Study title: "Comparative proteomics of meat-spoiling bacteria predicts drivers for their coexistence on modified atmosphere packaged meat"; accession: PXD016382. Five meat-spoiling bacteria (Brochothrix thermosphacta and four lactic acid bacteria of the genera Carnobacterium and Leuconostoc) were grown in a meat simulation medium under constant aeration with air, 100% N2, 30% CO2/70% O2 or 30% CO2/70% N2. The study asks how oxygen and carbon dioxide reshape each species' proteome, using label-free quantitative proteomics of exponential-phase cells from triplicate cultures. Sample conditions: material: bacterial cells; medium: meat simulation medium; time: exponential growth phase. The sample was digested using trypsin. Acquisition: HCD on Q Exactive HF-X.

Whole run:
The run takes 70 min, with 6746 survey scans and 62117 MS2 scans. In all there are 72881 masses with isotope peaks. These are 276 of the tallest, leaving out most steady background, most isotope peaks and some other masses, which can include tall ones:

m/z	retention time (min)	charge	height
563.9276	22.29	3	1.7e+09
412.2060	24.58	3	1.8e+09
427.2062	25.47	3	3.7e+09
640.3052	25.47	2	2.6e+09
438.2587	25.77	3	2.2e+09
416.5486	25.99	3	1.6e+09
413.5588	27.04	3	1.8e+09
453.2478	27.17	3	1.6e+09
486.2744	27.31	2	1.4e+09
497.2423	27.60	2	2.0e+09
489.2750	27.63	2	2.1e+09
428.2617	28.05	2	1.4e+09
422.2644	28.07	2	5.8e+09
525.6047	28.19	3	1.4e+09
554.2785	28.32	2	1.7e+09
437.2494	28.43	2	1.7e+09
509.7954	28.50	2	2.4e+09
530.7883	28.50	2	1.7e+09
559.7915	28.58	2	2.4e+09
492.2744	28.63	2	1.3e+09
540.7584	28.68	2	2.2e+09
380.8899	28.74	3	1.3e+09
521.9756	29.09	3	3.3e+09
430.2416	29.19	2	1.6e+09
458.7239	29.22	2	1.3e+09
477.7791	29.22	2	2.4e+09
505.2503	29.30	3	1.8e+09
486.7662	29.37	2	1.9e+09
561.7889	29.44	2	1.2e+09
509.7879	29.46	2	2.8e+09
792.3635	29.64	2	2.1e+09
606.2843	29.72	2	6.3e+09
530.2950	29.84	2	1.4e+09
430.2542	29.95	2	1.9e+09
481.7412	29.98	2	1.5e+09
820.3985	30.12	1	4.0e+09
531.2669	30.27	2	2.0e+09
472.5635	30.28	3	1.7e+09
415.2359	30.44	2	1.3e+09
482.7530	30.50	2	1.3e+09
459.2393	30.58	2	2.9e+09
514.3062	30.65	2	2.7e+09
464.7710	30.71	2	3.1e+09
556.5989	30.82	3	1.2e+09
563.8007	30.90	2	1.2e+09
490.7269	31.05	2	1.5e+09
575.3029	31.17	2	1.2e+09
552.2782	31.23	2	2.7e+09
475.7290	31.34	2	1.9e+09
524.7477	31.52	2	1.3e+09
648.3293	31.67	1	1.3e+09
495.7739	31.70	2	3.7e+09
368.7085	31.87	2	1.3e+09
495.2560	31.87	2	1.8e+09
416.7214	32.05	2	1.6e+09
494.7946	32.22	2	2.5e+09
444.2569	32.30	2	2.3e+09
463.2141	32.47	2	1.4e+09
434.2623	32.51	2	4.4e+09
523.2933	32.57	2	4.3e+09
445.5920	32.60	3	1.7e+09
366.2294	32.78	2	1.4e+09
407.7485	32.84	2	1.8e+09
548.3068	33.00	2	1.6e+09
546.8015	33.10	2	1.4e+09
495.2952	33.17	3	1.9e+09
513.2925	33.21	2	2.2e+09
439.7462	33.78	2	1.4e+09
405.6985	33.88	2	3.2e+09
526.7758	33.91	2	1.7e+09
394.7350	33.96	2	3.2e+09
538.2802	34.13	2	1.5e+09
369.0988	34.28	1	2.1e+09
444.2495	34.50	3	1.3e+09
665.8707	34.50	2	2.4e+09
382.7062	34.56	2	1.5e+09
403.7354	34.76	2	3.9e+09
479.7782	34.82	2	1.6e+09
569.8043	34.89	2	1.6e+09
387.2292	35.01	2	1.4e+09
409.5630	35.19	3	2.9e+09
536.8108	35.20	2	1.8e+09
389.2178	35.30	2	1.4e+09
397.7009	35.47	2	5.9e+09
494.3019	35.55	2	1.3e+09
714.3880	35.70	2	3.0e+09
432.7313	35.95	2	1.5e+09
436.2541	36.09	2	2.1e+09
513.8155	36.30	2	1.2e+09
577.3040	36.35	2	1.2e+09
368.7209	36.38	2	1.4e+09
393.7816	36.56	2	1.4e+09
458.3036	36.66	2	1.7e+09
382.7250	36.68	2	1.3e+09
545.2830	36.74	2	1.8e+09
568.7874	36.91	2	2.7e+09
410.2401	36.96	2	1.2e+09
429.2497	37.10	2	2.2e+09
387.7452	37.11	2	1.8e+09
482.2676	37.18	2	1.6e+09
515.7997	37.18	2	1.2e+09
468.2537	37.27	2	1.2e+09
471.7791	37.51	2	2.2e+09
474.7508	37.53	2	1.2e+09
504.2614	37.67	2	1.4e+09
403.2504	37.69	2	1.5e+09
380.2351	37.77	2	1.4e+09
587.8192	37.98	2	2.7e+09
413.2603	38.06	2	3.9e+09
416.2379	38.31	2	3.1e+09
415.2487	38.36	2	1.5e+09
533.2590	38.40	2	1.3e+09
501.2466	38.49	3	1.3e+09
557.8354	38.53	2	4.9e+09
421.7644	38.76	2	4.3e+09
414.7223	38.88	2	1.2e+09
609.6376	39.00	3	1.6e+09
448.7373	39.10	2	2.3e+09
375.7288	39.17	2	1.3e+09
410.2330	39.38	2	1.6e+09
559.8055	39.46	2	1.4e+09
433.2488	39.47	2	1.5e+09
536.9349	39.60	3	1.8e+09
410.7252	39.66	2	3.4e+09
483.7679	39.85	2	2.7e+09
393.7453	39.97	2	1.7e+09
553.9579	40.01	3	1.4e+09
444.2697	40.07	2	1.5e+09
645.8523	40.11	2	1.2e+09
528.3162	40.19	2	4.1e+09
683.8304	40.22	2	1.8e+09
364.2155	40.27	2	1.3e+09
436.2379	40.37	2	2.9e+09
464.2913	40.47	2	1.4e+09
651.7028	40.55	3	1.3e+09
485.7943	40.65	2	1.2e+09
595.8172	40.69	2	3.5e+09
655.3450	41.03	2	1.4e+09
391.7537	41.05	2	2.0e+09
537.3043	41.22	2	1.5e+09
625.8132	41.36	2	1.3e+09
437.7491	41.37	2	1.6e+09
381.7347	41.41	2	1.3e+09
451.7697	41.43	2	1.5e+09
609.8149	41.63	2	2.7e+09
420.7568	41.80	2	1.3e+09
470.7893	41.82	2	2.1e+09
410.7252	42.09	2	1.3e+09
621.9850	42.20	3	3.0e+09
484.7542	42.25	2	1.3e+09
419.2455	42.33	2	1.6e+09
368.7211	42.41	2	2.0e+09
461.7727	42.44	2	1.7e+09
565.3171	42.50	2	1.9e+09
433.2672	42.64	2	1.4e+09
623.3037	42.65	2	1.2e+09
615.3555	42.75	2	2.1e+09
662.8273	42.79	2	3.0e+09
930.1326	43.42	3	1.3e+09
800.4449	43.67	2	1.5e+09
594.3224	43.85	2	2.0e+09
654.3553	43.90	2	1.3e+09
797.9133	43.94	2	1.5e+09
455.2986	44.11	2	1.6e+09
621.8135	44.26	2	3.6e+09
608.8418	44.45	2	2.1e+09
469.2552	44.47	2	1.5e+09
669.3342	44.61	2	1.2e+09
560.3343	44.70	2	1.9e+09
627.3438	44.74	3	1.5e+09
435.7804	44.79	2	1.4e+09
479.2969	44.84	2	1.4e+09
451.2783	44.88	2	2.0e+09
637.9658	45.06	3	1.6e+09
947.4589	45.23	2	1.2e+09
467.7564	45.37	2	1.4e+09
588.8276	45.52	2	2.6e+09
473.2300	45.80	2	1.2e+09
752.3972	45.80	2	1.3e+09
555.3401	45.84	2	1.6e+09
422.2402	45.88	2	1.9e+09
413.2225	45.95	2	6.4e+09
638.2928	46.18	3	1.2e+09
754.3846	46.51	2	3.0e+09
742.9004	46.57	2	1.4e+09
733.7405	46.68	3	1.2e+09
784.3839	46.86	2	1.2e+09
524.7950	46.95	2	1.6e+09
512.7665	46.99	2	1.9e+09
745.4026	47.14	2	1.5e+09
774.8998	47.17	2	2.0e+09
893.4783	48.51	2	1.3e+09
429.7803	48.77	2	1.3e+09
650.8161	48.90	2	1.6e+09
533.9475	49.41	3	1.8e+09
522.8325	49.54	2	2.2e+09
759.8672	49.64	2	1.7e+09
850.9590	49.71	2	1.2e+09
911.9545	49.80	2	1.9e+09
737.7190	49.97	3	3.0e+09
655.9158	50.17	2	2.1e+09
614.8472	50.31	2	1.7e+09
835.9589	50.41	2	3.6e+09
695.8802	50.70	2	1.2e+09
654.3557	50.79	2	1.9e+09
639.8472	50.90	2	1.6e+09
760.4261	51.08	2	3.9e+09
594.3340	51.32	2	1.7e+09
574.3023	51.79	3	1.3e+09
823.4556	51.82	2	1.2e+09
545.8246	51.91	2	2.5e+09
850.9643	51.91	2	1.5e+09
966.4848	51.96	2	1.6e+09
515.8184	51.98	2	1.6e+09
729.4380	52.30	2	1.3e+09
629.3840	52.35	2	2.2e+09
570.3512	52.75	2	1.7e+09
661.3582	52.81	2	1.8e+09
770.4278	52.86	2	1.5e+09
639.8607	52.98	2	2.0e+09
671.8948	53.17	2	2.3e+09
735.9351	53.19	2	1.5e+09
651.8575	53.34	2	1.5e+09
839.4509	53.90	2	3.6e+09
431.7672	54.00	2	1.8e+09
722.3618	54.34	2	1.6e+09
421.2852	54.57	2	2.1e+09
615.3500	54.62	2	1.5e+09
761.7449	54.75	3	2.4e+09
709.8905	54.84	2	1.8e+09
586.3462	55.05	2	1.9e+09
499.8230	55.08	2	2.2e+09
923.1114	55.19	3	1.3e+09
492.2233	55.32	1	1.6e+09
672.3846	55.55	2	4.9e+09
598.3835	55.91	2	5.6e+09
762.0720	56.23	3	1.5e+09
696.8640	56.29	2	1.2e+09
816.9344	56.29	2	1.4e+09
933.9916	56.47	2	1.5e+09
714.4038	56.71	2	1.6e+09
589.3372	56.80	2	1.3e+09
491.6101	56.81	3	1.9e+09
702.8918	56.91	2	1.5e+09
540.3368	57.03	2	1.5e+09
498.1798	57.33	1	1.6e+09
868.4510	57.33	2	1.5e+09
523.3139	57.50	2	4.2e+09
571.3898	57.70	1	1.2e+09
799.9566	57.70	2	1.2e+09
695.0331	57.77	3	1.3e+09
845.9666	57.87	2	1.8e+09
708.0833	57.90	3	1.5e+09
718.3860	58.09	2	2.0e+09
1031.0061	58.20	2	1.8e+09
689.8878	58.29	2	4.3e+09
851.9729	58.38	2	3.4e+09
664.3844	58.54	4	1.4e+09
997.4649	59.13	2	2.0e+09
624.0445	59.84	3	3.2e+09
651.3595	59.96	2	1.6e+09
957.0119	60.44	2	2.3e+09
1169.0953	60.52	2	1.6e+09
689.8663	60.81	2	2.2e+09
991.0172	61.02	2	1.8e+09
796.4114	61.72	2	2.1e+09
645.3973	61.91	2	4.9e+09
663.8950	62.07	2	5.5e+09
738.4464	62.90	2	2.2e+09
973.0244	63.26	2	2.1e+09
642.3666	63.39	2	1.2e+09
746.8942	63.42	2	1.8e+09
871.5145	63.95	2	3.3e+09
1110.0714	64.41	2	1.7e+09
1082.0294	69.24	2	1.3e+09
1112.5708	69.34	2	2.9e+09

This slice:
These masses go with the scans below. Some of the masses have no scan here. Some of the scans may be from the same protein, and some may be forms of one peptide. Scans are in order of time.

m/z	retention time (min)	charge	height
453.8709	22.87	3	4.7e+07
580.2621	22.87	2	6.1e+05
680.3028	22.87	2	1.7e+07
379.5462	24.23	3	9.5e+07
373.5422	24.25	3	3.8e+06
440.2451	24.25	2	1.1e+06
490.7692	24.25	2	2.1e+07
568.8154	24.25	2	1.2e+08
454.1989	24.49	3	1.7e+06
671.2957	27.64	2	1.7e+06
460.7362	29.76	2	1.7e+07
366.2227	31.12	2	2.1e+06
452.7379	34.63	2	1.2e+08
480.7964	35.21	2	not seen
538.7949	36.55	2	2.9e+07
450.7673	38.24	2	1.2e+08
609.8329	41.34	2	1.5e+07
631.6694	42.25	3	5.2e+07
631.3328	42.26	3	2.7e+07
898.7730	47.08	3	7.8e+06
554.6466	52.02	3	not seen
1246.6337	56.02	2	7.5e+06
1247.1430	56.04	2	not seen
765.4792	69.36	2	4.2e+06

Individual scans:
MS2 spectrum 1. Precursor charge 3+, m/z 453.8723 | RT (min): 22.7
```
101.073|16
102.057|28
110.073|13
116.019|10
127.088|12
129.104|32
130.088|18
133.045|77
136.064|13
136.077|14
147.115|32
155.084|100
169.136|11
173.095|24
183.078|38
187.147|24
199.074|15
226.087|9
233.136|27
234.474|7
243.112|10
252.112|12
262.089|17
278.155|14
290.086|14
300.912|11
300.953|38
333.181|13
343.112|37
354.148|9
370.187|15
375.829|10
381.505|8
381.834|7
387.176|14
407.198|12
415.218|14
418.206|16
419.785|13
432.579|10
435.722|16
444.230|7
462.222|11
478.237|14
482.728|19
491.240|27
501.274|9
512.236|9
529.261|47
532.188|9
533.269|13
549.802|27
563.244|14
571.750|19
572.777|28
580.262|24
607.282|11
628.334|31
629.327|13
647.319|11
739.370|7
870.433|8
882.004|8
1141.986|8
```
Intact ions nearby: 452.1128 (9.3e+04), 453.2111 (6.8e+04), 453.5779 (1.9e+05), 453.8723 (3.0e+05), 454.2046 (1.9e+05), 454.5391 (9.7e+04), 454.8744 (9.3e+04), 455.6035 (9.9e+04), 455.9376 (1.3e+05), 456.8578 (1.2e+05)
Peak assignments:
- imm(Q), 101.07
- a(1), 102.06
- imm(H), 110.07
- y(1)-H2O, 129.10
- y(1)-NH3, 130.09
- imm(C(cam)), 133.05
- y(1), 147.12
- a(2), 173.10
- b(2)-H2O, 183.08
- y(2), 278.16
- b(3)-H2O, 343.11
- y(6)-NH3++, 370.19
- y(9)+++, 387.18
- y(3), 415.22
- y(7)++, 435.72
- y(8)-H2O++, 491.24
- y(4)-NH3, 512.24
- y(4), 529.26
- internal C[+57.0215]ENQ, 532.19
- y(9)-NH3++, 571.75
- y(9)++, 580.26
- y(5), 628.33
- y(6)-NH3, 739.37
- y(7), 870.43
Candidate: EAC[+57.0215]ENQVNHMK
P(correct): 0.99
Protein: Peptidase M20 dimerisation domain-containing protein (CKN69_12570, A0A2R8A1I9)

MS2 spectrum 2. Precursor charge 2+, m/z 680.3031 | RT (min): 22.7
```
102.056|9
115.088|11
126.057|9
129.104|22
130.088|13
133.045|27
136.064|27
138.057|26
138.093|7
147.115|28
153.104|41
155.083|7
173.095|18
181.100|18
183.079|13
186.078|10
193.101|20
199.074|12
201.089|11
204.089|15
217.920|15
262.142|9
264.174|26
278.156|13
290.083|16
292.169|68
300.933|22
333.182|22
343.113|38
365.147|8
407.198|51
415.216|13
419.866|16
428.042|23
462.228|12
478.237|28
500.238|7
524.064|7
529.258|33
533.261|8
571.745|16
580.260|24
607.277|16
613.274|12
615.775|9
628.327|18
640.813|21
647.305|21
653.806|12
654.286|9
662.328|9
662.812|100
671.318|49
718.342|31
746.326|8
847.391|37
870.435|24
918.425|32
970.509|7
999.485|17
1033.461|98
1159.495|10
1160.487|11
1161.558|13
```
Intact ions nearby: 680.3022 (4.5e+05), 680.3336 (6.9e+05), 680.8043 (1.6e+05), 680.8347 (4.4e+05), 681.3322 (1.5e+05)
Same neutral mass as scan 1, in a different charge state and at about the same time. Shared peaks include that scan's y(1), y(2), y(3), y(4), y(5), y(7) and y(9)++.
Peak assignments:
- a(1), 102.06
- y(1)-H2O, 129.10
- y(1)-NH3, 130.09
- imm(C(cam)), 133.05
- y(1), 147.12
- a(2), 173.10
- b(2)-H2O, 183.08
- b(2), 201.09
- y(2), 278.16
- b(3)-H2O, 343.11
- y(3), 415.22
- y(8)++, 500.24
- y(4), 529.26
- y(9)-NH3++, 571.75
- y(9)++, 580.26
- y(10)++, 615.78
- y(5), 628.33
- y(7), 870.44
- y(8), 999.49
- y(9), 1159.50
Candidate: EAC[+57.0215]ENQVNHMK
P(correct): 0.99
Protein: Peptidase M20 dimerisation domain-containing protein (CKN69_12570, A0A2R8A1I9)

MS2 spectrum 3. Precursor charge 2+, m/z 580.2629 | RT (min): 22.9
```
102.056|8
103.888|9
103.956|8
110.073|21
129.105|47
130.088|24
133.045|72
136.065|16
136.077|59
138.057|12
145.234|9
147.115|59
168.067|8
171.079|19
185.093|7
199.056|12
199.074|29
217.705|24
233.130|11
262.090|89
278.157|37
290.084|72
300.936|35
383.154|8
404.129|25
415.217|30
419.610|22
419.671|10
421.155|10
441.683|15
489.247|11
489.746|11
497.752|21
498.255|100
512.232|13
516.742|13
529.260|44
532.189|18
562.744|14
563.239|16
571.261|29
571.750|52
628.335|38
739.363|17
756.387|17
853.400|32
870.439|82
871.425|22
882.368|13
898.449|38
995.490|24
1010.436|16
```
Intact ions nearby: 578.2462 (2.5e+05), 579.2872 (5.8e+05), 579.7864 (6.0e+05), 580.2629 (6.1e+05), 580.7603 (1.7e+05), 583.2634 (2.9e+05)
Against scan 2, the neutral mass is about 200.08 Da lighter. The two peak together, so the shorter may have broken off the longer in the ion source. Recurring here: that scan's y(1), y(2), y(3), y(4), y(5) and y(7).
Peak assignments:
- imm(E), 102.06
- imm(H), 110.07
- y(1)-H2O, 129.11
- y(1)-NH3, 130.09
- a(1), 133.05
- y(1), 147.12
- a(2), 262.09
- y(2), 278.16
- b(2), 290.08
- internal NHM, 383.15
- b(3), 404.13
- y(3), 415.22
- b(7)++, 441.68
- y(4)-NH3, 512.23
- y(4), 529.26
- b(4), 532.19
- p-H2O++, 571.26
- p-NH3++, 571.75
- y(5), 628.34
- y(6)-NH3, 739.36
- y(6), 756.39
- y(7)-NH3, 853.40
- y(7), 870.44
- b(7), 882.37
Candidate: C[+57.0215]ENQVNHMK
P(correct): 0.99
Protein: Peptidase M20 dimerisation domain-containing protein (CKN69_12570, A0A2R8A1I9)

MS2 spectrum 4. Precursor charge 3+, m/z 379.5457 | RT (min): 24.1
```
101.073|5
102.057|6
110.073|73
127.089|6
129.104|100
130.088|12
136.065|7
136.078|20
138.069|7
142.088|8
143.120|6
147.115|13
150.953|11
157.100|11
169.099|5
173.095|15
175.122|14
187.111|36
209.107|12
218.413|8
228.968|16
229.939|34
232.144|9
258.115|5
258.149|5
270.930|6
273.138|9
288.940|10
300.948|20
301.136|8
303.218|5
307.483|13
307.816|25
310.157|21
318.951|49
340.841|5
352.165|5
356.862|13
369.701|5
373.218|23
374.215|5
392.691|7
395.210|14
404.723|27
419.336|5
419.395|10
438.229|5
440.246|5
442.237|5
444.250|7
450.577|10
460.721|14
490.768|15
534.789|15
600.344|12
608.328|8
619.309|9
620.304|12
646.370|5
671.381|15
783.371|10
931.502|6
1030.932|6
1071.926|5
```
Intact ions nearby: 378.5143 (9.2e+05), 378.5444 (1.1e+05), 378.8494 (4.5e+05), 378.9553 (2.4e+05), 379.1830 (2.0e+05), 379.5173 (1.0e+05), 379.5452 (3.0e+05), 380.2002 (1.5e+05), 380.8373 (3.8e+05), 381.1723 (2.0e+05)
Peak assignments:
- imm(E), 102.06
- imm(H), 110.07
- a(2), 129.10
- y(1)-NH3, 130.09
- y(1), 147.12
- b(2), 157.10
- y(3)++, 187.11
- b(3), 258.15
- internal TAH, 310.16
- y(3), 373.22
- y(8)++, 404.72
- y(9)++, 440.25
- y(4), 444.25
- y(10)++, 490.77
- y(6), 600.34
- y(7), 671.38
Candidate: GVTAHAGVAPEK
P(correct): 0.99
Protein: Peptidase M20 dimerisation domain-containing protein (CKN69_12570, A0A2R8A1I9)

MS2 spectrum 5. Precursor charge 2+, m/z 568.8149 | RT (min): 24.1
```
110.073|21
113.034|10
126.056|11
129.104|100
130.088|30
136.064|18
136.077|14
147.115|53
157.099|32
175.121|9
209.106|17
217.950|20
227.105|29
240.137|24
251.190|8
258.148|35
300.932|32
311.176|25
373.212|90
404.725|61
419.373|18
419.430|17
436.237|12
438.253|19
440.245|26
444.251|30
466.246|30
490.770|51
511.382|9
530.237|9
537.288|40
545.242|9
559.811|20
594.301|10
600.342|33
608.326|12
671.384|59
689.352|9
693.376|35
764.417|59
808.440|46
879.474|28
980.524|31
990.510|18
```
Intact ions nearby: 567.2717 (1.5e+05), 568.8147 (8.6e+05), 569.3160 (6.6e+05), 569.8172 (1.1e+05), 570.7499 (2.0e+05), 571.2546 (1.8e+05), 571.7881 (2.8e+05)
Same neutral mass as scan 4, at another charge and at about the same time. The peaks in common include that scan's y(1), y(3), y(4), y(6), y(7), y(8)++, y(9)++ and y(10)++.
Peak assignments:
- imm(H), 110.07
- a(2), 129.10
- y(1)-NH3, 130.09
- y(1), 147.12
- b(2), 157.10
- internal AH, 209.11
- internal PE, 227.11
- b(3)-H2O, 240.14
- b(3), 258.15
- b(4)-H2O, 311.18
- y(3), 373.21
- y(8)++, 404.73
- a(5), 438.25
- y(9)++, 440.25
- y(4), 444.25
- b(5), 466.25
- y(10)++, 490.77
- b(6), 537.29
- p-H2O++, 559.81
- b(7), 594.30
- y(6), 600.34
- y(7), 671.38
- b(8), 693.38
- b(9), 764.42
- y(8), 808.44
- y(9), 879.47
- y(10), 980.52
- b(11), 990.51
Candidate: GVTAHAGVAPEK
P(correct): 0.99
Protein: Peptidase M20 dimerisation domain-containing protein (CKN69_12570, A0A2R8A1I9)

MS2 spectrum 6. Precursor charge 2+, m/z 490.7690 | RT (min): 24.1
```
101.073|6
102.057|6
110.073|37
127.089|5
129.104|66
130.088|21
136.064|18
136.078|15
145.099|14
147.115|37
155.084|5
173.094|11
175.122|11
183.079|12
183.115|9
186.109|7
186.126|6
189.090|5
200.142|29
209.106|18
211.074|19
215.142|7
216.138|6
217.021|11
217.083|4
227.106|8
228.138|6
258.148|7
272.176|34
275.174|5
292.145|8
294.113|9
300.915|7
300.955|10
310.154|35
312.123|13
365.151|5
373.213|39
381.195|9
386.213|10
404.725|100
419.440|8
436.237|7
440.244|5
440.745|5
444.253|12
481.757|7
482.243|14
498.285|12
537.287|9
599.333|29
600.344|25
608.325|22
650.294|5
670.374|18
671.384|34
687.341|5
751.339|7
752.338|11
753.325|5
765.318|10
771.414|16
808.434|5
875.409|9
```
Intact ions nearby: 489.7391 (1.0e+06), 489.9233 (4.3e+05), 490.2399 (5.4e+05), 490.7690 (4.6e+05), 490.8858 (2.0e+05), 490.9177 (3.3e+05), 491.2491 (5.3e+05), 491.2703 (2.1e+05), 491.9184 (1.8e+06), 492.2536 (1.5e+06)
Relative to scan 5, the neutral mass is about 156.09 Da lighter. The two peak together, so the shorter may have broken off the longer in the ion source. Shared peaks include that scan's y(1), y(3), y(4), y(6), y(7), y(8), y(8)++ and y(9)++. Moved by the same mass: that scan's b(5) to 310.15 (b(3) here), b(6) to 381.20 (b(4) here), b(8) to 537.29 (b(6) here), b(9) to 608.33 (b(7) here).
Peak assignments:
- imm(E), 102.06
- imm(H), 110.07
- y(1)-H2O, 129.10
- y(1)-NH3, 130.09
- a(2), 145.10
- y(1), 147.12
- b(2)-H2O, 155.08
- b(2), 173.09
- internal AH, 209.11
- internal PE, 227.11
- internal AGV, 228.14
- y(2)-H2O, 258.15
- b(3)-H2O, 292.15
- b(3), 310.15
- y(3), 373.21
- b(4), 381.20
- y(8)++, 404.73
- y(9)++, 440.24
- y(4), 444.25
- p-H2O++, 481.76
- b(6), 537.29
- y(6), 600.34
- b(7), 608.33
- y(7), 671.38
- y(8), 808.43
Candidate: TAHAGVAPEK
P(correct): 0.99
Protein: Peptidase M20 dimerisation domain-containing protein (CKN69_12570, A0A2R8A1I9)

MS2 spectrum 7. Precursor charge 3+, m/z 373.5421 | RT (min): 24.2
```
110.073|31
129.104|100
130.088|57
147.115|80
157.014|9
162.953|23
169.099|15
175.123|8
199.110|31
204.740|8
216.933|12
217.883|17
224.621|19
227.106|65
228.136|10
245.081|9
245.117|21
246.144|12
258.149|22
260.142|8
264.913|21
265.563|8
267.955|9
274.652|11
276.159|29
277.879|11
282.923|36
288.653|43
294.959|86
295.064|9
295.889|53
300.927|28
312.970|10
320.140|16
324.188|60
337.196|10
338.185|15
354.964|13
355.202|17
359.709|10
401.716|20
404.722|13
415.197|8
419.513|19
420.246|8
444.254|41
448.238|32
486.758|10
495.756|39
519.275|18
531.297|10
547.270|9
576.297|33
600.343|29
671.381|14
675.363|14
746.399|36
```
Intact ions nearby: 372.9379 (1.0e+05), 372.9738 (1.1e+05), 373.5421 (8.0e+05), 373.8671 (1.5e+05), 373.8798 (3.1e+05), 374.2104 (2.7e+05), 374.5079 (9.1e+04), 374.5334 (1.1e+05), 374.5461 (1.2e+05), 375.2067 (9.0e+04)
Against scan 5, this peptide measures about 18.01 Da lighter. The peaks in common include scan 5's y(1), y(4), y(6), y(7) and y(8)++. Shifted by that mass: scan 5's b(5) to 448.24, b(6) to 519.28, b(7) to 576.30, b(8) to 675.36, b(9) to 746.40.
Peak assignments:
- imm(H), 110.07
- a(2), 129.10
- y(1)-NH3, 130.09
- y(1), 147.12
- internal AP, 169.10
- internal PE-CO, 199.11
- b(5)++, 224.62
- internal PE, 227.11
- internal AGV, 228.14
- y(2)-H2O, 258.15
- b(6)++, 260.14
- y(2), 276.16
- b(7)++, 288.65
- b(8)++, 338.19
- y(3)-H2O, 355.20
- y(8)++, 404.72
- y(4), 444.25
- b(5), 448.24
- b(11)++, 486.76
- b(6), 519.28
- y(11)++, 531.30
- b(7), 576.30
- y(6), 600.34
- y(7), 671.38
- b(8), 675.36
- b(9), 746.40
Candidate: GVT[-18.0106]AHAGVAPEK
P(correct): 0.85
Protein: Peptidase M20 dimerisation domain-containing protein (CKN69_12570, A0A2R8A1I9)

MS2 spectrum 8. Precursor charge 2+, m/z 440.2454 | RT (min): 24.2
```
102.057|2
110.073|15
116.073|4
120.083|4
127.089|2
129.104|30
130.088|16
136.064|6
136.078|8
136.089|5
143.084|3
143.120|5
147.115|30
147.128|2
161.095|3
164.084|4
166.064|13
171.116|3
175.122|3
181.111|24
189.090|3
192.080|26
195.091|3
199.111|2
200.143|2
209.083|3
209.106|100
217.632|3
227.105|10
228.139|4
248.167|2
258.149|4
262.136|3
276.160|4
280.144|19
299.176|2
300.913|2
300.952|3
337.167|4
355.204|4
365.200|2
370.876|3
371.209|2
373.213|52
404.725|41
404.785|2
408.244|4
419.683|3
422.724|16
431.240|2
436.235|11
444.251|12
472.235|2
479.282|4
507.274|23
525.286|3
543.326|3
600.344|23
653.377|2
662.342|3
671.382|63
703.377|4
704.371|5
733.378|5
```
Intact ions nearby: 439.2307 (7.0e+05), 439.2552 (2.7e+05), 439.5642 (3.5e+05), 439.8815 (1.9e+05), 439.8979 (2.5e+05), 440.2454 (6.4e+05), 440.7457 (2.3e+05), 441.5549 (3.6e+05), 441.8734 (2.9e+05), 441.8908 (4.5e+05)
Relative to scan 6, the neutral mass is about 101.05 Da lighter. The two peak together, so the shorter may have broken off the longer in the ion source. The peaks in common include scan 6's y(1), y(3), y(4), y(6), y(7) and y(8)++. Moved by the same mass: scan 6's b(3) to 209.11 (b(2) here), b(4) to 280.14 (b(3) here), b(6) to 436.24 (b(5) here), b(7) to 507.27 (b(6) here).
Peak assignments:
- imm(E), 102.06
- imm(H), 110.07
- y(1)-H2O, 129.10
- y(1)-NH3, 130.09
- internal VA-CO, 143.12
- y(1), 147.12
- internal VA, 171.12
- a(2), 181.11
- internal PE-CO, 199.11
- b(2), 209.11
- internal PE, 227.11
- internal AGV, 228.14
- y(2)-H2O, 258.15
- b(3)-H2O, 262.14
- y(2), 276.16
- b(3), 280.14
- internal AGVA, 299.18
- b(4), 337.17
- y(3)-H2O, 355.20
- internal HAGV, 365.20
- y(3), 373.21
- y(8)++, 404.73
- a(5), 408.24
- p-H2O++, 431.24
- b(5), 436.24
- y(4), 444.25
- a(6), 479.28
- b(6), 507.27
- y(5), 543.33
- y(6), 600.34
- y(7)-H2O, 653.38
- y(7), 671.38
- b(8), 733.38
Candidate: AHAGVAPEK
P(correct): 0.99
Protein: Peptidase M20 dimerisation domain-containing protein (CKN69_12570, A0A2R8A1I9)

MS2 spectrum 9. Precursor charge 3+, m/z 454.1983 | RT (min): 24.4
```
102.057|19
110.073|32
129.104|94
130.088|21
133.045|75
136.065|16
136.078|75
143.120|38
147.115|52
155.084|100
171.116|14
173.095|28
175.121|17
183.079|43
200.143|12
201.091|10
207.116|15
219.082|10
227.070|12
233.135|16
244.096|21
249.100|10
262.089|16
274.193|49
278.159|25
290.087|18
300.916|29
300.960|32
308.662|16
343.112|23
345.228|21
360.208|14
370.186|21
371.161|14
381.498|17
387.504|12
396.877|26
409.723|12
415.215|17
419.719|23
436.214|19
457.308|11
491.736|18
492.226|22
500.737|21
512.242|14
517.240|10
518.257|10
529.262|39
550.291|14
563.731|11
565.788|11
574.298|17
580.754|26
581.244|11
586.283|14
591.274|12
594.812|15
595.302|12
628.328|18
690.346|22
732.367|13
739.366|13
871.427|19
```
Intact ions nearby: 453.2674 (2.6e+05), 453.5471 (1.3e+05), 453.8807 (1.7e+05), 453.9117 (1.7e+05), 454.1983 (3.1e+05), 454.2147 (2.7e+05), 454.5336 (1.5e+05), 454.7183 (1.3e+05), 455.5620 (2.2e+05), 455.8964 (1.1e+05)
Against scan 1, the neutral mass is about 0.98 Da heavier. Shared peaks include that scan's y(1), y(2), y(3), y(4) and y(5). Shifted by that mass, divided by the ion's charge: that scan's y(7) to 871.43, y(7)++ to 436.21, y(9)++ to 580.75, y(9)+++ to 387.50.
Peak assignments:
- a(1), 102.06
- imm(H), 110.07
- y(1)-H2O, 129.10
- y(1)-NH3, 130.09
- imm(C(cam)), 133.05
- y(1), 147.12
- a(2), 173.10
- b(2)-H2O, 183.08
- b(2), 201.09
- y(2), 278.16
- b(3)-H2O, 343.11
- y(6)-NH3++, 370.19
- y(9)+++, 387.50
- y(3), 415.22
- y(7)++, 436.21
- y(8)-H2O++, 491.74
- y(8)-NH3++, 492.23
- y(8)++, 500.74
- y(4), 529.26
- y(9)++, 580.75
- y(5), 628.33
- y(6)-NH3, 739.37
- y(7), 871.43
Candidate: EAC[+57.0215]EN[+0.9840]QVNHMK
P(correct): 0.95
Close rivals: EAC[+57.0215]ENQ[+0.9840]VNHMK 0.05
The site of the modification is ambiguous.
Protein: Peptidase M20 dimerisation domain-containing protein (CKN69_12570, A0A2R8A1I9)

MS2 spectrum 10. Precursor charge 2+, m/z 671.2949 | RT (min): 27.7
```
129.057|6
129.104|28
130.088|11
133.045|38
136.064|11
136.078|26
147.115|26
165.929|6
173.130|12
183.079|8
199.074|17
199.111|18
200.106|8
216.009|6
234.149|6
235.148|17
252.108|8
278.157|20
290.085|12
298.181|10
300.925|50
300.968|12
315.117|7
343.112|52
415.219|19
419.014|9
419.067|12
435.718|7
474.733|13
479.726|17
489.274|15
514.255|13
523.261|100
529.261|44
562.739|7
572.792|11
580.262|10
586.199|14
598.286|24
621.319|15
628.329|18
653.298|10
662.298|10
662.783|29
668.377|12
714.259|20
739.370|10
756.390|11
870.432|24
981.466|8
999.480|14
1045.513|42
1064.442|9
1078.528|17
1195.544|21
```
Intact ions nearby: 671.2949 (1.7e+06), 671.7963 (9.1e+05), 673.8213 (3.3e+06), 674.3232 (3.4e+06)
Relative to scan 2, this peptide measures about 18.02 Da lighter. Shared peaks include scan 2's y(1), y(2), y(3), y(4), y(5), y(7), y(8) and y(9)++. Moved by the same mass: scan 2's b(2) to 183.08.
Peak assignments:
- y(1)-H2O, 129.10
- y(1)-NH3, 130.09
- imm(C(cam)), 133.05
- y(1), 147.12
- b(2), 183.08
- y(2), 278.16
- a(3), 315.12
- b(3), 343.11
- y(3), 415.22
- y(7)++, 435.72
- y(4), 529.26
- y(9)++, 580.26
- b(5), 586.20
- y(5), 628.33
- p-H2O++, 662.30
- p-NH3++, 662.78
- b(6), 714.26
- y(6)-NH3, 739.37
- y(6), 756.39
- y(7), 870.43
- y(8)-H2O, 981.47
- y(8), 999.48
- b(9), 1064.44
Candidate: [-18.0106]-EAC[+57.0215]ENQVNHMK
P(correct): 0.75
Protein: Peptidase M20 dimerisation domain-containing protein (CKN69_12570, A0A2R8A1I9), if the peptide is right

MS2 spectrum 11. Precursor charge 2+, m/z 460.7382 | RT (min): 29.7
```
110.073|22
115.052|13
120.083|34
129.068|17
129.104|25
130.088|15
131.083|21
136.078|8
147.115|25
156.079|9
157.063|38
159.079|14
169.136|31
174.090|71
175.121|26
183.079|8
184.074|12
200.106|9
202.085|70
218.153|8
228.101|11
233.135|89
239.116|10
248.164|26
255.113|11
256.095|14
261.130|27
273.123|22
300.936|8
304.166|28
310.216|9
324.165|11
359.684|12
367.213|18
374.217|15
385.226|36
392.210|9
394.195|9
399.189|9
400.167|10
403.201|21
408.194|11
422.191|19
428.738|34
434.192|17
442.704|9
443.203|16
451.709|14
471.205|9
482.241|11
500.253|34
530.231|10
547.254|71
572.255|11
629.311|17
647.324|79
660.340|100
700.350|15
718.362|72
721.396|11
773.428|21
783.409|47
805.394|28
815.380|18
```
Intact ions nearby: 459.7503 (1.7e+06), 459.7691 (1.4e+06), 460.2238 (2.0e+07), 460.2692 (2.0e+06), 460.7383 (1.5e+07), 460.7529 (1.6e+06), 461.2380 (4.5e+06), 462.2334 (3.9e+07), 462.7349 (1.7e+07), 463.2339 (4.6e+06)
Peak assignments:
- y(1), 175.12
- a(2), 233.14
- b(2), 261.13
- y(2), 304.17
- b(3)-CH4SO, 310.22
- b(3), 374.22
- p-CH4SO++, 428.74
- y(4)-NH3, 530.23
- y(4), 547.25
- y(5), 660.34
- y(6), 773.43
Candidate: M[+15.9949]LINEER
P(correct): 0.90
Protein: Peptidase M20 dimerisation domain-containing protein (CKN69_12570, A0A2R8A1I9)

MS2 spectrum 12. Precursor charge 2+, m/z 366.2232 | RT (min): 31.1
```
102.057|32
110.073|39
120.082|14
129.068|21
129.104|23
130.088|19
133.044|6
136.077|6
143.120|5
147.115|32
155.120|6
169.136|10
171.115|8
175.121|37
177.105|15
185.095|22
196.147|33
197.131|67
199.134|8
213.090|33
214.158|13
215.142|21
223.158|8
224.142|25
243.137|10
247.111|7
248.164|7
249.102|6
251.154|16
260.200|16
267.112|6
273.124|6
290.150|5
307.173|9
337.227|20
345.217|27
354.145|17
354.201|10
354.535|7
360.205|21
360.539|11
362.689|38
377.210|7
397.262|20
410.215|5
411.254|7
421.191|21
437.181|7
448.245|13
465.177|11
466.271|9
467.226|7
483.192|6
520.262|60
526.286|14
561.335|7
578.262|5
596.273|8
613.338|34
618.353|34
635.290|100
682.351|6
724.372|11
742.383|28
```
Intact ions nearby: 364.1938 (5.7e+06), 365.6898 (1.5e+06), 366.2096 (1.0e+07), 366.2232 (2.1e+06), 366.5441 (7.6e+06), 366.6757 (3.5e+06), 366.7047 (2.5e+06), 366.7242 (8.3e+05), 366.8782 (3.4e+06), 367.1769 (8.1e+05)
Peak assignments:
- imm(E), 102.06
- y(1)-H2O, 129.10
- y(1)-NH3, 130.09
- a(2), 143.12
- y(1), 147.12
- b(2), 171.12
- y(4), 448.25
- y(5), 561.34
- y(6), 618.35
Candidate: IGLTEAK
P(correct): 0.65

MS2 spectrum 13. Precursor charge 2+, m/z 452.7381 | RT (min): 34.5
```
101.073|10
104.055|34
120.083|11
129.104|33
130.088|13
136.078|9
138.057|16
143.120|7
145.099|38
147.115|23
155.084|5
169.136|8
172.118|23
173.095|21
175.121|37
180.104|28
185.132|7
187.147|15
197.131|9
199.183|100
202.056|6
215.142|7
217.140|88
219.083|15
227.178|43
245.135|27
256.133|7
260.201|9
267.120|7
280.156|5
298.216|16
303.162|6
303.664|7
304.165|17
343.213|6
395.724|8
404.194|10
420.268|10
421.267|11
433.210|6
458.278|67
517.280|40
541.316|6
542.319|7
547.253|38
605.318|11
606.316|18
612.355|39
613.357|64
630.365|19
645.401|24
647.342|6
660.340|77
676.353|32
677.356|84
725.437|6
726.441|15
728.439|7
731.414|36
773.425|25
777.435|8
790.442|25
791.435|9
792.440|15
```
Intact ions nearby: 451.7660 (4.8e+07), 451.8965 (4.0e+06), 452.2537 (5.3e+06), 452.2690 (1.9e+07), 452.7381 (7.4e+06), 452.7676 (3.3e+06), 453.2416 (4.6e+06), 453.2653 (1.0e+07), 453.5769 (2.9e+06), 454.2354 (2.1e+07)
Compared with scan 11, this peptide measures about 16.00 Da lighter. The peaks in common include scan 11's y(1), y(2), y(4), y(5) and y(6). Moved by the same mass: that scan's b(2) to 245.14.
Peak assignments:
- imm(M), 104.06
- y(1), 175.12
- a(2), 217.14
- b(2), 245.14
- y(2), 304.17
- y(3), 433.21
- y(4), 547.25
- y(5), 660.34
- y(6), 773.43
Candidate: MLINEER
P(correct): 0.99
Protein: Peptidase M20 dimerisation domain-containing protein (CKN69_12570, A0A2R8A1I9)
Further peaks fit a co-eluting peptide: TATLLNDR/2 at m/z 452.25, with b(2) 173.10, y(3) 404.19, y(4) 517.28, y(5) 630.37, y(6) 731.41

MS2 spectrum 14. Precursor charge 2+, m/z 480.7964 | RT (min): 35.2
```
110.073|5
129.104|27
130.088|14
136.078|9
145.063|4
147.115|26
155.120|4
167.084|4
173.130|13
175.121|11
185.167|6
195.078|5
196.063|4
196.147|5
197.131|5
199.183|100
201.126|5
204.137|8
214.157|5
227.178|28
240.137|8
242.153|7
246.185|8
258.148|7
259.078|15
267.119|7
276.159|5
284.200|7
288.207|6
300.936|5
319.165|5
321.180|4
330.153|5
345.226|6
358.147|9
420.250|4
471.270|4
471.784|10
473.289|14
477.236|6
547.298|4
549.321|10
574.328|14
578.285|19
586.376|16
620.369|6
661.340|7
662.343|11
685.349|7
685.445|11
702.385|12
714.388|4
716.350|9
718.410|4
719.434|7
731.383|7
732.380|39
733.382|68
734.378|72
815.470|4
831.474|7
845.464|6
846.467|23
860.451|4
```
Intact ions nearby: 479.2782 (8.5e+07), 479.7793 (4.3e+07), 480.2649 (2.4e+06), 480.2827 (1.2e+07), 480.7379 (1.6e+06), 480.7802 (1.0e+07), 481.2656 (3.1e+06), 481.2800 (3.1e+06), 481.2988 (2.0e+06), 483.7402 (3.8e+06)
Peak assignments:
- y(1)-H2O, 129.10
- y(1)-NH3, 130.09
- y(1), 147.12
- a(2), 214.16
- b(2), 242.15
- y(3), 321.18
- y(4), 420.25
- y(6), 620.37
- y(7), 719.43
Candidate: QIVTVVSSK
P(correct): 0.75
Protein: Peptidase M20 dimerisation domain-containing protein (CKN69_12570, A0A2R8A1I9), if the peptide is right

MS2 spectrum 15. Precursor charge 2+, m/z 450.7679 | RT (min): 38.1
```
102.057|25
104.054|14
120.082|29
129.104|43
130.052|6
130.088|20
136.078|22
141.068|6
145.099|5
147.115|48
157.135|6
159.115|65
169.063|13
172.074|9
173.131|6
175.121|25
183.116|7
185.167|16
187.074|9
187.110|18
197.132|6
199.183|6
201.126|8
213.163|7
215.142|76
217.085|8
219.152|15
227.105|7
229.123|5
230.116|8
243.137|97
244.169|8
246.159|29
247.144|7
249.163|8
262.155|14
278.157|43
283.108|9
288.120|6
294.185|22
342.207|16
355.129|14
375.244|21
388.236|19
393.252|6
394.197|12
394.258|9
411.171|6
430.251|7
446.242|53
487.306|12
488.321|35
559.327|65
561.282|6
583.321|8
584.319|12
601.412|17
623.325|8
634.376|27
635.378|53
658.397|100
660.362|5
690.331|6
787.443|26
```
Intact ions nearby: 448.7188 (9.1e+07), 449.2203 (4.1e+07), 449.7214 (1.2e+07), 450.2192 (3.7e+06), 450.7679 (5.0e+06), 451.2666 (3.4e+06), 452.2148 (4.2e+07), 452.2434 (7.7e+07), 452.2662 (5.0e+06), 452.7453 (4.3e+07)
Peak assignments:
- imm(E), 102.06
- y(1), 175.12
- a(2), 215.14
- b(2), 243.14
- y(2), 246.16
- b(3), 342.21
- y(4), 446.24
- y(5), 559.33
- y(6), 658.40
- y(7), 787.44
Candidate: LEVIAEAR
P(correct): 0.99
Protein: Peptidase M20 dimerisation domain-containing protein (CKN69_12570, A0A2R8A1I9)

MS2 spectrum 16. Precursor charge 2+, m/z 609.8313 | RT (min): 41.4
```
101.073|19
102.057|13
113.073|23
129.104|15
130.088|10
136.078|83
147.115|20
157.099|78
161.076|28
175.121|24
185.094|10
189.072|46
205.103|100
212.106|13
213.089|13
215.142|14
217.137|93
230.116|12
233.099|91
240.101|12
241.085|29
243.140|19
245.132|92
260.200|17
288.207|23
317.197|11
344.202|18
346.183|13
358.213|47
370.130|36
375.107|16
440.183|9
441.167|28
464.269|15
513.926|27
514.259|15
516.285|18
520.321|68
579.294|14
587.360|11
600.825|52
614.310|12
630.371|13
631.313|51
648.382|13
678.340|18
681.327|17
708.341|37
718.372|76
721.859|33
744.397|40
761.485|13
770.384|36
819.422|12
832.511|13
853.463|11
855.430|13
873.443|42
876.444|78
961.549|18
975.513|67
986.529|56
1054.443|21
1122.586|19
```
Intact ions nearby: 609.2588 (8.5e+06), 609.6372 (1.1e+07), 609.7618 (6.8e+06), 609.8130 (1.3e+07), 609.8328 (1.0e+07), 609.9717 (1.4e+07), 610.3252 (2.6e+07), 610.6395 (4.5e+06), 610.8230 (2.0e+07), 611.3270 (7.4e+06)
Peak assignments:
- a(1), 101.07
- imm(E), 102.06
- y(1)-H2O, 129.10
- y(1)-NH3, 130.09
- imm(Y), 136.08
- y(1), 147.12
- a(2), 230.12
- b(2)-H2O, 240.10
- b(2)-NH3, 241.09
- y(2), 260.20
- b(3)-NH3, 370.13
- b(4)-H2O, 440.18
- b(4)-NH3, 441.17
- y(4), 520.32
- p-H2O++, 600.83
- y(5), 648.38
- b(6)-H2O, 681.33
- y(7), 832.51
- y(8), 961.55
Candidate: QEEAIQPYLK
P(correct): 0.99
Protein: Peptidase M20 dimerisation domain-containing protein (CKN69_12570, A0A2R8A1I9)
Further peaks fit a co-eluting peptide: TMIELDGTPNK/2 at m/z 609.81, with b(2) 233.10, b(3) 346.18, y(3) 358.21, y(5) 516.29, y(6) 631.31, y(7) 744.40, y(8) 873.44, y(9) 986.53

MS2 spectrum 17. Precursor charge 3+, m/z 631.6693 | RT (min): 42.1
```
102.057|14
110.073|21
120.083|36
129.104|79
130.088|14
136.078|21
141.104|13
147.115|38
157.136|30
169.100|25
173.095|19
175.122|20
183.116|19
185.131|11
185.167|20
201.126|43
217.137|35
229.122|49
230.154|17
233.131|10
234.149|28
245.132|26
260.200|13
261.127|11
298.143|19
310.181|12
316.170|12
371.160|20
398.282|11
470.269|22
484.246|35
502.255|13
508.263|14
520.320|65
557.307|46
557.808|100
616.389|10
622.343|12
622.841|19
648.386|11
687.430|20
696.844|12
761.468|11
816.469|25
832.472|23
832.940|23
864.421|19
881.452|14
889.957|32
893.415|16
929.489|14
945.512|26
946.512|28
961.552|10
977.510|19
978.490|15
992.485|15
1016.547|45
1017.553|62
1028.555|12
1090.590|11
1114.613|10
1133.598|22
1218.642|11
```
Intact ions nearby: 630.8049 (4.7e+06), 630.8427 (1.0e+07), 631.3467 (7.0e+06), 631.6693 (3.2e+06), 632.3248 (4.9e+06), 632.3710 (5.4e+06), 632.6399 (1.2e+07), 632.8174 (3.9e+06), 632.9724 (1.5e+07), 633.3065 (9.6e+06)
Peak assignments:
- imm(E), 102.06
- y(1)-H2O, 129.10
- y(1)-NH3, 130.09
- imm(Y), 136.08
- y(1), 147.12
- a(2), 201.13
- b(2), 229.12
- y(2), 260.20
- b(3)-H2O, 298.14
- y(4), 520.32
- y(5), 648.39
- y(6), 761.47
- y(15)++, 889.96
- y(8), 961.55
- y(9), 1090.59
- y(10), 1218.64
Candidate: IDSETKQEEAIQPYLK with an M+1 precursor
P(correct): 0.99
Protein: Peptidase M20 dimerisation domain-containing protein (CKN69_12570, A0A2R8A1I9)

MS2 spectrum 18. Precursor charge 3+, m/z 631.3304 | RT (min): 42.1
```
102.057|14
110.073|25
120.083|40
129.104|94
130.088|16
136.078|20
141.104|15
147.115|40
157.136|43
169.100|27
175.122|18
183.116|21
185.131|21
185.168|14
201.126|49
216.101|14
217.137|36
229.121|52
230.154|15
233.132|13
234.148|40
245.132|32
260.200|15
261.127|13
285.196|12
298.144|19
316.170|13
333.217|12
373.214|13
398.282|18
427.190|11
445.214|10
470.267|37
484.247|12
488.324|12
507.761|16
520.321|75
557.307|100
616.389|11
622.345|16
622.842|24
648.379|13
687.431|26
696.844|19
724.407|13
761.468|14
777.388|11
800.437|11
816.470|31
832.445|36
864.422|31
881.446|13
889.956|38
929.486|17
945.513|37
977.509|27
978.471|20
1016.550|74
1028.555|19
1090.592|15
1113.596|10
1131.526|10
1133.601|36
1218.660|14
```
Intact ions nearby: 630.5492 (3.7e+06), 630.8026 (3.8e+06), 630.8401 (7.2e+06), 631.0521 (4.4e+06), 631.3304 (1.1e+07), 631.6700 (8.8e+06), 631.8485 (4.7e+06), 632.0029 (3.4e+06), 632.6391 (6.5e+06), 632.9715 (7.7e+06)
Relative to scan 16, the neutral mass is about 673.32 Da heavier. Shared peaks include that scan's y(1), y(2), y(4) and y(5).
Peak assignments:
- imm(E), 102.06
- y(1)-H2O, 129.10
- y(1)-NH3, 130.09
- imm(Y), 136.08
- y(1), 147.12
- a(2), 201.13
- b(2), 229.12
- y(2), 260.20
- b(3)-H2O, 298.14
- b(4)-H2O, 427.19
- y(4), 520.32
- y(5), 648.38
- y(12)++, 724.41
- y(6), 761.47
- y(14)++, 832.45
- y(15)-NH3++, 881.45
- y(15)++, 889.96
- y(9), 1090.59
- b(10), 1131.53
- y(10), 1218.66
Candidate: IDSETKQEEAIQPYLK
P(correct): 0.90
Protein: Peptidase M20 dimerisation domain-containing protein (CKN69_12570, A0A2R8A1I9)
Further peaks fit a co-eluting peptide: KGVLSWEEVSK/2 at m/z 631.35, with y(2) 234.15, b(3) 285.20, y(3) 333.22, b(4) 398.28, y(6) 777.39, b(7) 800.44, y(7) 864.42, b(8) 929.49, y(8) 977.51, b(9) 1028.56, y(10) 1133.60

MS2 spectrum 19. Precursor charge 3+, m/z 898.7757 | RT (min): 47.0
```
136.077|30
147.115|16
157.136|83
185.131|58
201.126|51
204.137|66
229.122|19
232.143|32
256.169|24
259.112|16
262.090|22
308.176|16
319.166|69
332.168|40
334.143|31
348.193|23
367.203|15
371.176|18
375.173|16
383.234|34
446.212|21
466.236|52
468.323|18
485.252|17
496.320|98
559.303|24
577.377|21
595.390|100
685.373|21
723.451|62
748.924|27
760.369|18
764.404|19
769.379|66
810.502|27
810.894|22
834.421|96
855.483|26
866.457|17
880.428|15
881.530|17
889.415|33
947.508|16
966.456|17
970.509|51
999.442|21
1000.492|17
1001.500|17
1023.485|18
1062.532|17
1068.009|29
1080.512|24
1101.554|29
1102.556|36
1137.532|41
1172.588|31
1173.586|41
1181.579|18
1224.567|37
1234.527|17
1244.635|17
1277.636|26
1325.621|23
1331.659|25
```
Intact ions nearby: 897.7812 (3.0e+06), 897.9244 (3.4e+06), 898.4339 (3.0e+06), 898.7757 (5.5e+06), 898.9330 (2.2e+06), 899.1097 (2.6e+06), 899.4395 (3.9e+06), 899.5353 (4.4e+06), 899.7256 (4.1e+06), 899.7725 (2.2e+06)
Peak assignments:
- imm(Y), 136.08
- y(1), 147.12
- a(2), 157.14
- b(2), 185.13
- y(2), 204.14
- internal GIH, 308.18
- y(3), 319.17
- b(3), 332.17
- internal IM[+15.9949]N, 375.17
- b(4), 446.21
- y(4), 466.24
- b(5), 559.30
- y(7), 764.40
- y(10), 1023.49
- y(21)++, 1068.01
- y(11), 1080.51
- y(12), 1137.53
- y(23)++, 1181.58
- y(13), 1224.57
- y(14), 1325.62
Candidate: AIM[+15.9949]NLGIHPNYQTSGGGSDANIFN[+0.9840]GK with an M+1 precursor
P(correct): 0.65
Protein: Peptidase M20 dimerisation domain-containing protein (CKN69_12570, A0A2R8A1I9), if the peptide is right

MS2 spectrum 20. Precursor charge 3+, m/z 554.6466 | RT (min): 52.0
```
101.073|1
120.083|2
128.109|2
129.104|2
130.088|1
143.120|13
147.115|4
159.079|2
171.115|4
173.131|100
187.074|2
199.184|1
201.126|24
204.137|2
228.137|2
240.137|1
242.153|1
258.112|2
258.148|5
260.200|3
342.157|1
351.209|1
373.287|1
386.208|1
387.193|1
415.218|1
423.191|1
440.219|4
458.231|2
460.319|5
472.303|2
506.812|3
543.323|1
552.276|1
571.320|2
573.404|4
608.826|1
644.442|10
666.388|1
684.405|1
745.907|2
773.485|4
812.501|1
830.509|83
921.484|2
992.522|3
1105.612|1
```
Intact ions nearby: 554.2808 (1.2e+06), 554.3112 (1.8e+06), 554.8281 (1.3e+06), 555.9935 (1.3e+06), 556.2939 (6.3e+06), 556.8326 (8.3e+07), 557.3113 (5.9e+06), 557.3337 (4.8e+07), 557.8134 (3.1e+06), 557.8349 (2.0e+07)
Peak assignments:
- imm(Q), 101.07
- y(1)-H2O, 129.10
- y(1)-NH3, 130.09
- a(2), 143.12
- y(1), 147.12
- b(2), 171.12
- b(3)-H2O, 240.14
- b(3), 258.15
- y(3), 415.22
- y(4), 552.28
- y(11)-NH3++, 608.83
- y(14)++, 745.91
- y(8), 921.48
- y(9), 992.52
- y(10), 1105.61
Candidate: GISAVQIAANAIHHMK with an M+1 precursor
P(correct): 0.90
Protein: Peptidase M20 dimerisation domain-containing protein (CKN69_12570, A0A2R8A1I9)

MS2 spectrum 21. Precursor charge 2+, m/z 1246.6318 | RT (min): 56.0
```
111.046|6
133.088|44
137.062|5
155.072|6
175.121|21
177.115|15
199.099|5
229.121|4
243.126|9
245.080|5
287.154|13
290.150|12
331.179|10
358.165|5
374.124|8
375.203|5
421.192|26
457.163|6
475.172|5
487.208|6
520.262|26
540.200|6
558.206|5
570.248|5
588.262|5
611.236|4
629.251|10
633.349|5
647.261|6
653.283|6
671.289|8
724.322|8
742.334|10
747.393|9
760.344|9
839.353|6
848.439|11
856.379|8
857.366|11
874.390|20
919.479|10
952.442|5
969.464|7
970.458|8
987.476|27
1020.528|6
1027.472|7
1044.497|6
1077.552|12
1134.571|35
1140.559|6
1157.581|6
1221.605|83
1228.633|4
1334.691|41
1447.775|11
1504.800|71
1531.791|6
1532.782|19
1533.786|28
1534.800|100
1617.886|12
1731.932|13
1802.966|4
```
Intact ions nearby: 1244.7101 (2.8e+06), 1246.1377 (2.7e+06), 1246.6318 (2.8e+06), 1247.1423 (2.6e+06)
Peak assignments:
- y(1), 175.12
- b(2), 229.12
- internal DE, 245.08
- y(2), 290.15
- b(3), 358.17
- internal DEE, 374.12
- y(3), 421.19
- internal DEET, 475.17
- b(4), 487.21
- y(4), 520.26
- b(5)-H2O, 570.25
- b(5), 588.26
- y(5), 633.35
- b(7)-H2O, 742.33
- y(6), 747.39
- b(7), 760.34
- y(7), 848.44
- b(8)-H2O, 856.38
- b(8)-NH3, 857.37
- b(8), 874.39
- y(8), 919.48
- b(9)-H2O, 969.46
- b(9)-NH3, 970.46
- b(9), 987.48
- y(9), 1020.53
- b(10)-NH3, 1027.47
- b(10), 1044.50
- y(10), 1077.55
- y(11), 1134.57
- b(11)-NH3, 1140.56
- b(11), 1157.58
- y(12), 1221.61
- y(13), 1334.69
- y(14), 1447.78
- y(15), 1504.80
- y(16), 1617.89
- y(17), 1731.93
- y(18), 1802.97
Candidate: IDEETTANIGLISGGTATNIVMDR with an M+1 precursor
P(correct): 0.99
Protein: Peptidase M20 dimerisation domain-containing protein (CKN69_12570, A0A2R8A1I9)

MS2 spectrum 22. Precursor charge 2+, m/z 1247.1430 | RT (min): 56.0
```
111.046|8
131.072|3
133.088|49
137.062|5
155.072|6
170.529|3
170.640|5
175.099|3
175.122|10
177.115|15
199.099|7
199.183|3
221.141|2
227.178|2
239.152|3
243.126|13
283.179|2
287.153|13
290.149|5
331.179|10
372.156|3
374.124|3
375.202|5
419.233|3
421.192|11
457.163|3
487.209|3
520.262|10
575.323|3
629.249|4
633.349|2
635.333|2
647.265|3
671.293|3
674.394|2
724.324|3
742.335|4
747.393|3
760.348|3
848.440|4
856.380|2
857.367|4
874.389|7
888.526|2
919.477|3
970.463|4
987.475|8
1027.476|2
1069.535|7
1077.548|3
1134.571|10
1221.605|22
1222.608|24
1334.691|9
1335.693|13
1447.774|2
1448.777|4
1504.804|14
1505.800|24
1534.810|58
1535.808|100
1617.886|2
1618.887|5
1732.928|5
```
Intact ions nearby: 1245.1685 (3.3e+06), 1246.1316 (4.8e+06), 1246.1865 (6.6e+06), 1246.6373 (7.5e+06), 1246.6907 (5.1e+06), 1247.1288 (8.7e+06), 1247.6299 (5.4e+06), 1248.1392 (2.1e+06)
Peak assignments:
- y(1), 175.12
- y(2), 290.15
- internal DEE, 374.12
- y(3), 421.19
- b(4), 487.21
- y(4), 520.26
- y(5), 633.35
- b(6)-H2O, 671.29
- b(7)-H2O, 742.34
- y(6), 747.39
- b(7), 760.35
- y(7), 848.44
- b(8)-H2O, 856.38
- b(8)-NH3, 857.37
- b(8), 874.39
- y(8), 919.48
- b(9), 987.48
- b(10)-NH3, 1027.48
- y(10), 1077.55
- y(11), 1134.57
- y(12), 1221.61
- y(12) isotope, 1222.61
- y(13), 1334.69
- y(13) isotope, 1335.69
- y(14), 1447.77
- y(14) isotope, 1448.78
- y(15), 1504.80
- y(15) isotope, 1505.80
- y(16), 1617.89
- y(16) isotope, 1618.89
Candidate: IDEETTANIGLISGGTATNIVMDR with an M+2 precursor
P(correct): 0.99
Protein: Peptidase M20 dimerisation domain-containing protein (CKN69_12570, A0A2R8A1I9)

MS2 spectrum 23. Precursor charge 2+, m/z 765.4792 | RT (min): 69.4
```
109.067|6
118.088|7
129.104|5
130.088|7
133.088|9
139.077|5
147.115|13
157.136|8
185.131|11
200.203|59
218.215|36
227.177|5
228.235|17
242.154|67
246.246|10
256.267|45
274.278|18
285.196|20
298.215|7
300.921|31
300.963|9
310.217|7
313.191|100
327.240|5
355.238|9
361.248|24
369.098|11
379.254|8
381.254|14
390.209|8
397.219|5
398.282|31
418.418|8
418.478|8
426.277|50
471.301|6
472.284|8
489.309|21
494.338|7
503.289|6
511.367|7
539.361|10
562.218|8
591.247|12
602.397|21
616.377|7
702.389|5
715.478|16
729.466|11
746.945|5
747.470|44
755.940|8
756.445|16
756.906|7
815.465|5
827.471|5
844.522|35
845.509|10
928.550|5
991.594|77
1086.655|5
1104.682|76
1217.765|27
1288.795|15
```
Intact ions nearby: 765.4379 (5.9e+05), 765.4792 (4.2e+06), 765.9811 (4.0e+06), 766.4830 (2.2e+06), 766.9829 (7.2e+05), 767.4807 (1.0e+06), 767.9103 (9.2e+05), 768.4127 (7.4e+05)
Peak assignments:
- y(1)-H2O, 129.10
- y(1)-NH3, 130.09
- y(1), 147.12
- internal IA-CO, 157.14
- internal IA, 185.13
- internal IL, 227.18
- b(3), 242.15
- a(4), 285.20
- internal IAI, 298.22
- b(4), 313.19
- internal LIQ, 355.24
- y(3), 361.25
- internal LFE, 390.21
- a(5), 398.28
- b(5), 426.28
- y(4)-H2O, 471.30
- y(4)-NH3, 472.28
- y(4), 489.31
- internal ILFE, 503.29
- a(6), 511.37
- b(6), 539.36
- y(5), 602.40
- y(6), 715.48
- y(7), 844.52
- b(9), 928.55
- y(8), 991.59
- y(9), 1104.68
- y(10), 1217.77
- y(11), 1288.80
Candidate: AGIAILFELIQTLK
P(correct): 0.99
Protein: Peptidase M20 dimerisation domain-containing protein (CKN69_12570, A0A2R8A1I9)

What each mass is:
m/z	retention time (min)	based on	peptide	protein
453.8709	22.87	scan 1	EAC[+57.0215]ENQVNHMK	Peptidase M20 dimerisation domain-containing protein (A0A2R8A1I9)
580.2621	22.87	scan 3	C[+57.0215]ENQVNHMK	Peptidase M20 dimerisation domain-containing protein (A0A2R8A1I9)
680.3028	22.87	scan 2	EAC[+57.0215]ENQVNHMK	Peptidase M20 dimerisation domain-containing protein (A0A2R8A1I9)
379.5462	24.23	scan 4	GVTAHAGVAPEK	Peptidase M20 dimerisation domain-containing protein (A0A2R8A1I9)
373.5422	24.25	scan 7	GVT[-18.0106]AHAGVAPEK	Peptidase M20 dimerisation domain-containing protein (A0A2R8A1I9)
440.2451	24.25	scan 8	AHAGVAPEK	Peptidase M20 dimerisation domain-containing protein (A0A2R8A1I9)
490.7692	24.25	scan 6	TAHAGVAPEK	Peptidase M20 dimerisation domain-containing protein (A0A2R8A1I9)
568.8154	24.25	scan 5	GVTAHAGVAPEK	Peptidase M20 dimerisation domain-containing protein (A0A2R8A1I9)
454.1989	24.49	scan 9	EAC[+57.0215]EN[+0.9840]QVNHMK (site uncertain)	Peptidase M20 dimerisation domain-containing protein (A0A2R8A1I9)
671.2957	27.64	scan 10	[-18.0106]-EAC[+57.0215]ENQVNHMK (uncertain)	Peptidase M20 dimerisation domain-containing protein (A0A2R8A1I9), if the peptide is right
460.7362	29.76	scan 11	M[+15.9949]LINEER	Peptidase M20 dimerisation domain-containing protein (A0A2R8A1I9)
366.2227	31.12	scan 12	IGLTEAK (uncertain)	-
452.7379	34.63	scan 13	MLINEER	Peptidase M20 dimerisation domain-containing protein (A0A2R8A1I9)
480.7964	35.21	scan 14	QIVTVVSSK (uncertain)	Peptidase M20 dimerisation domain-containing protein (A0A2R8A1I9), if the peptide is right
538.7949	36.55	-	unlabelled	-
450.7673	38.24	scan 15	LEVIAEAR	Peptidase M20 dimerisation domain-containing protein (A0A2R8A1I9)
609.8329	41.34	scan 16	QEEAIQPYLK	Peptidase M20 dimerisation domain-containing protein (A0A2R8A1I9)
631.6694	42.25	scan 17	IDSETKQEEAIQPYLK with an M+1 precursor	Peptidase M20 dimerisation domain-containing protein (A0A2R8A1I9)
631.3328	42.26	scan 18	IDSETKQEEAIQPYLK	Peptidase M20 dimerisation domain-containing protein (A0A2R8A1I9)
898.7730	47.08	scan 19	AIM[+15.9949]NLGIHPNYQTSGGGSDANIFN[+0.9840]GK with an M+1 precursor (uncertain)	Peptidase M20 dimerisation domain-containing protein (A0A2R8A1I9), if the peptide is right
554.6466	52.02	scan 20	GISAVQIAANAIHHMK with an M+1 precursor	Peptidase M20 dimerisation domain-containing protein (A0A2R8A1I9)
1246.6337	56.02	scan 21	IDEETTANIGLISGGTATNIVMDR with an M+1 precursor	Peptidase M20 dimerisation domain-containing protein (A0A2R8A1I9)
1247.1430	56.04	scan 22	IDEETTANIGLISGGTATNIVMDR with an M+2 precursor	Peptidase M20 dimerisation domain-containing protein (A0A2R8A1I9)
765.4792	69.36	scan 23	AGIAILFELIQTLK	Peptidase M20 dimerisation domain-containing protein (A0A2R8A1I9)

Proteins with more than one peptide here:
- Scans 1, 2, 3, 4, 5, 6, 7, 8, 9, 11, 13, 15, 16, 17, 18, 20, 21, 22 and 23: 12 peptides of Peptidase M20 dimerisation domain-containing protein (CKN69_12570, A0A2R8A1I9). These scans cover residues 1-7, 18-33, 110-123, 188-215, 219-250 and 255-265 of its 373 residues. Scans 10, 14 and 19 may belong here too.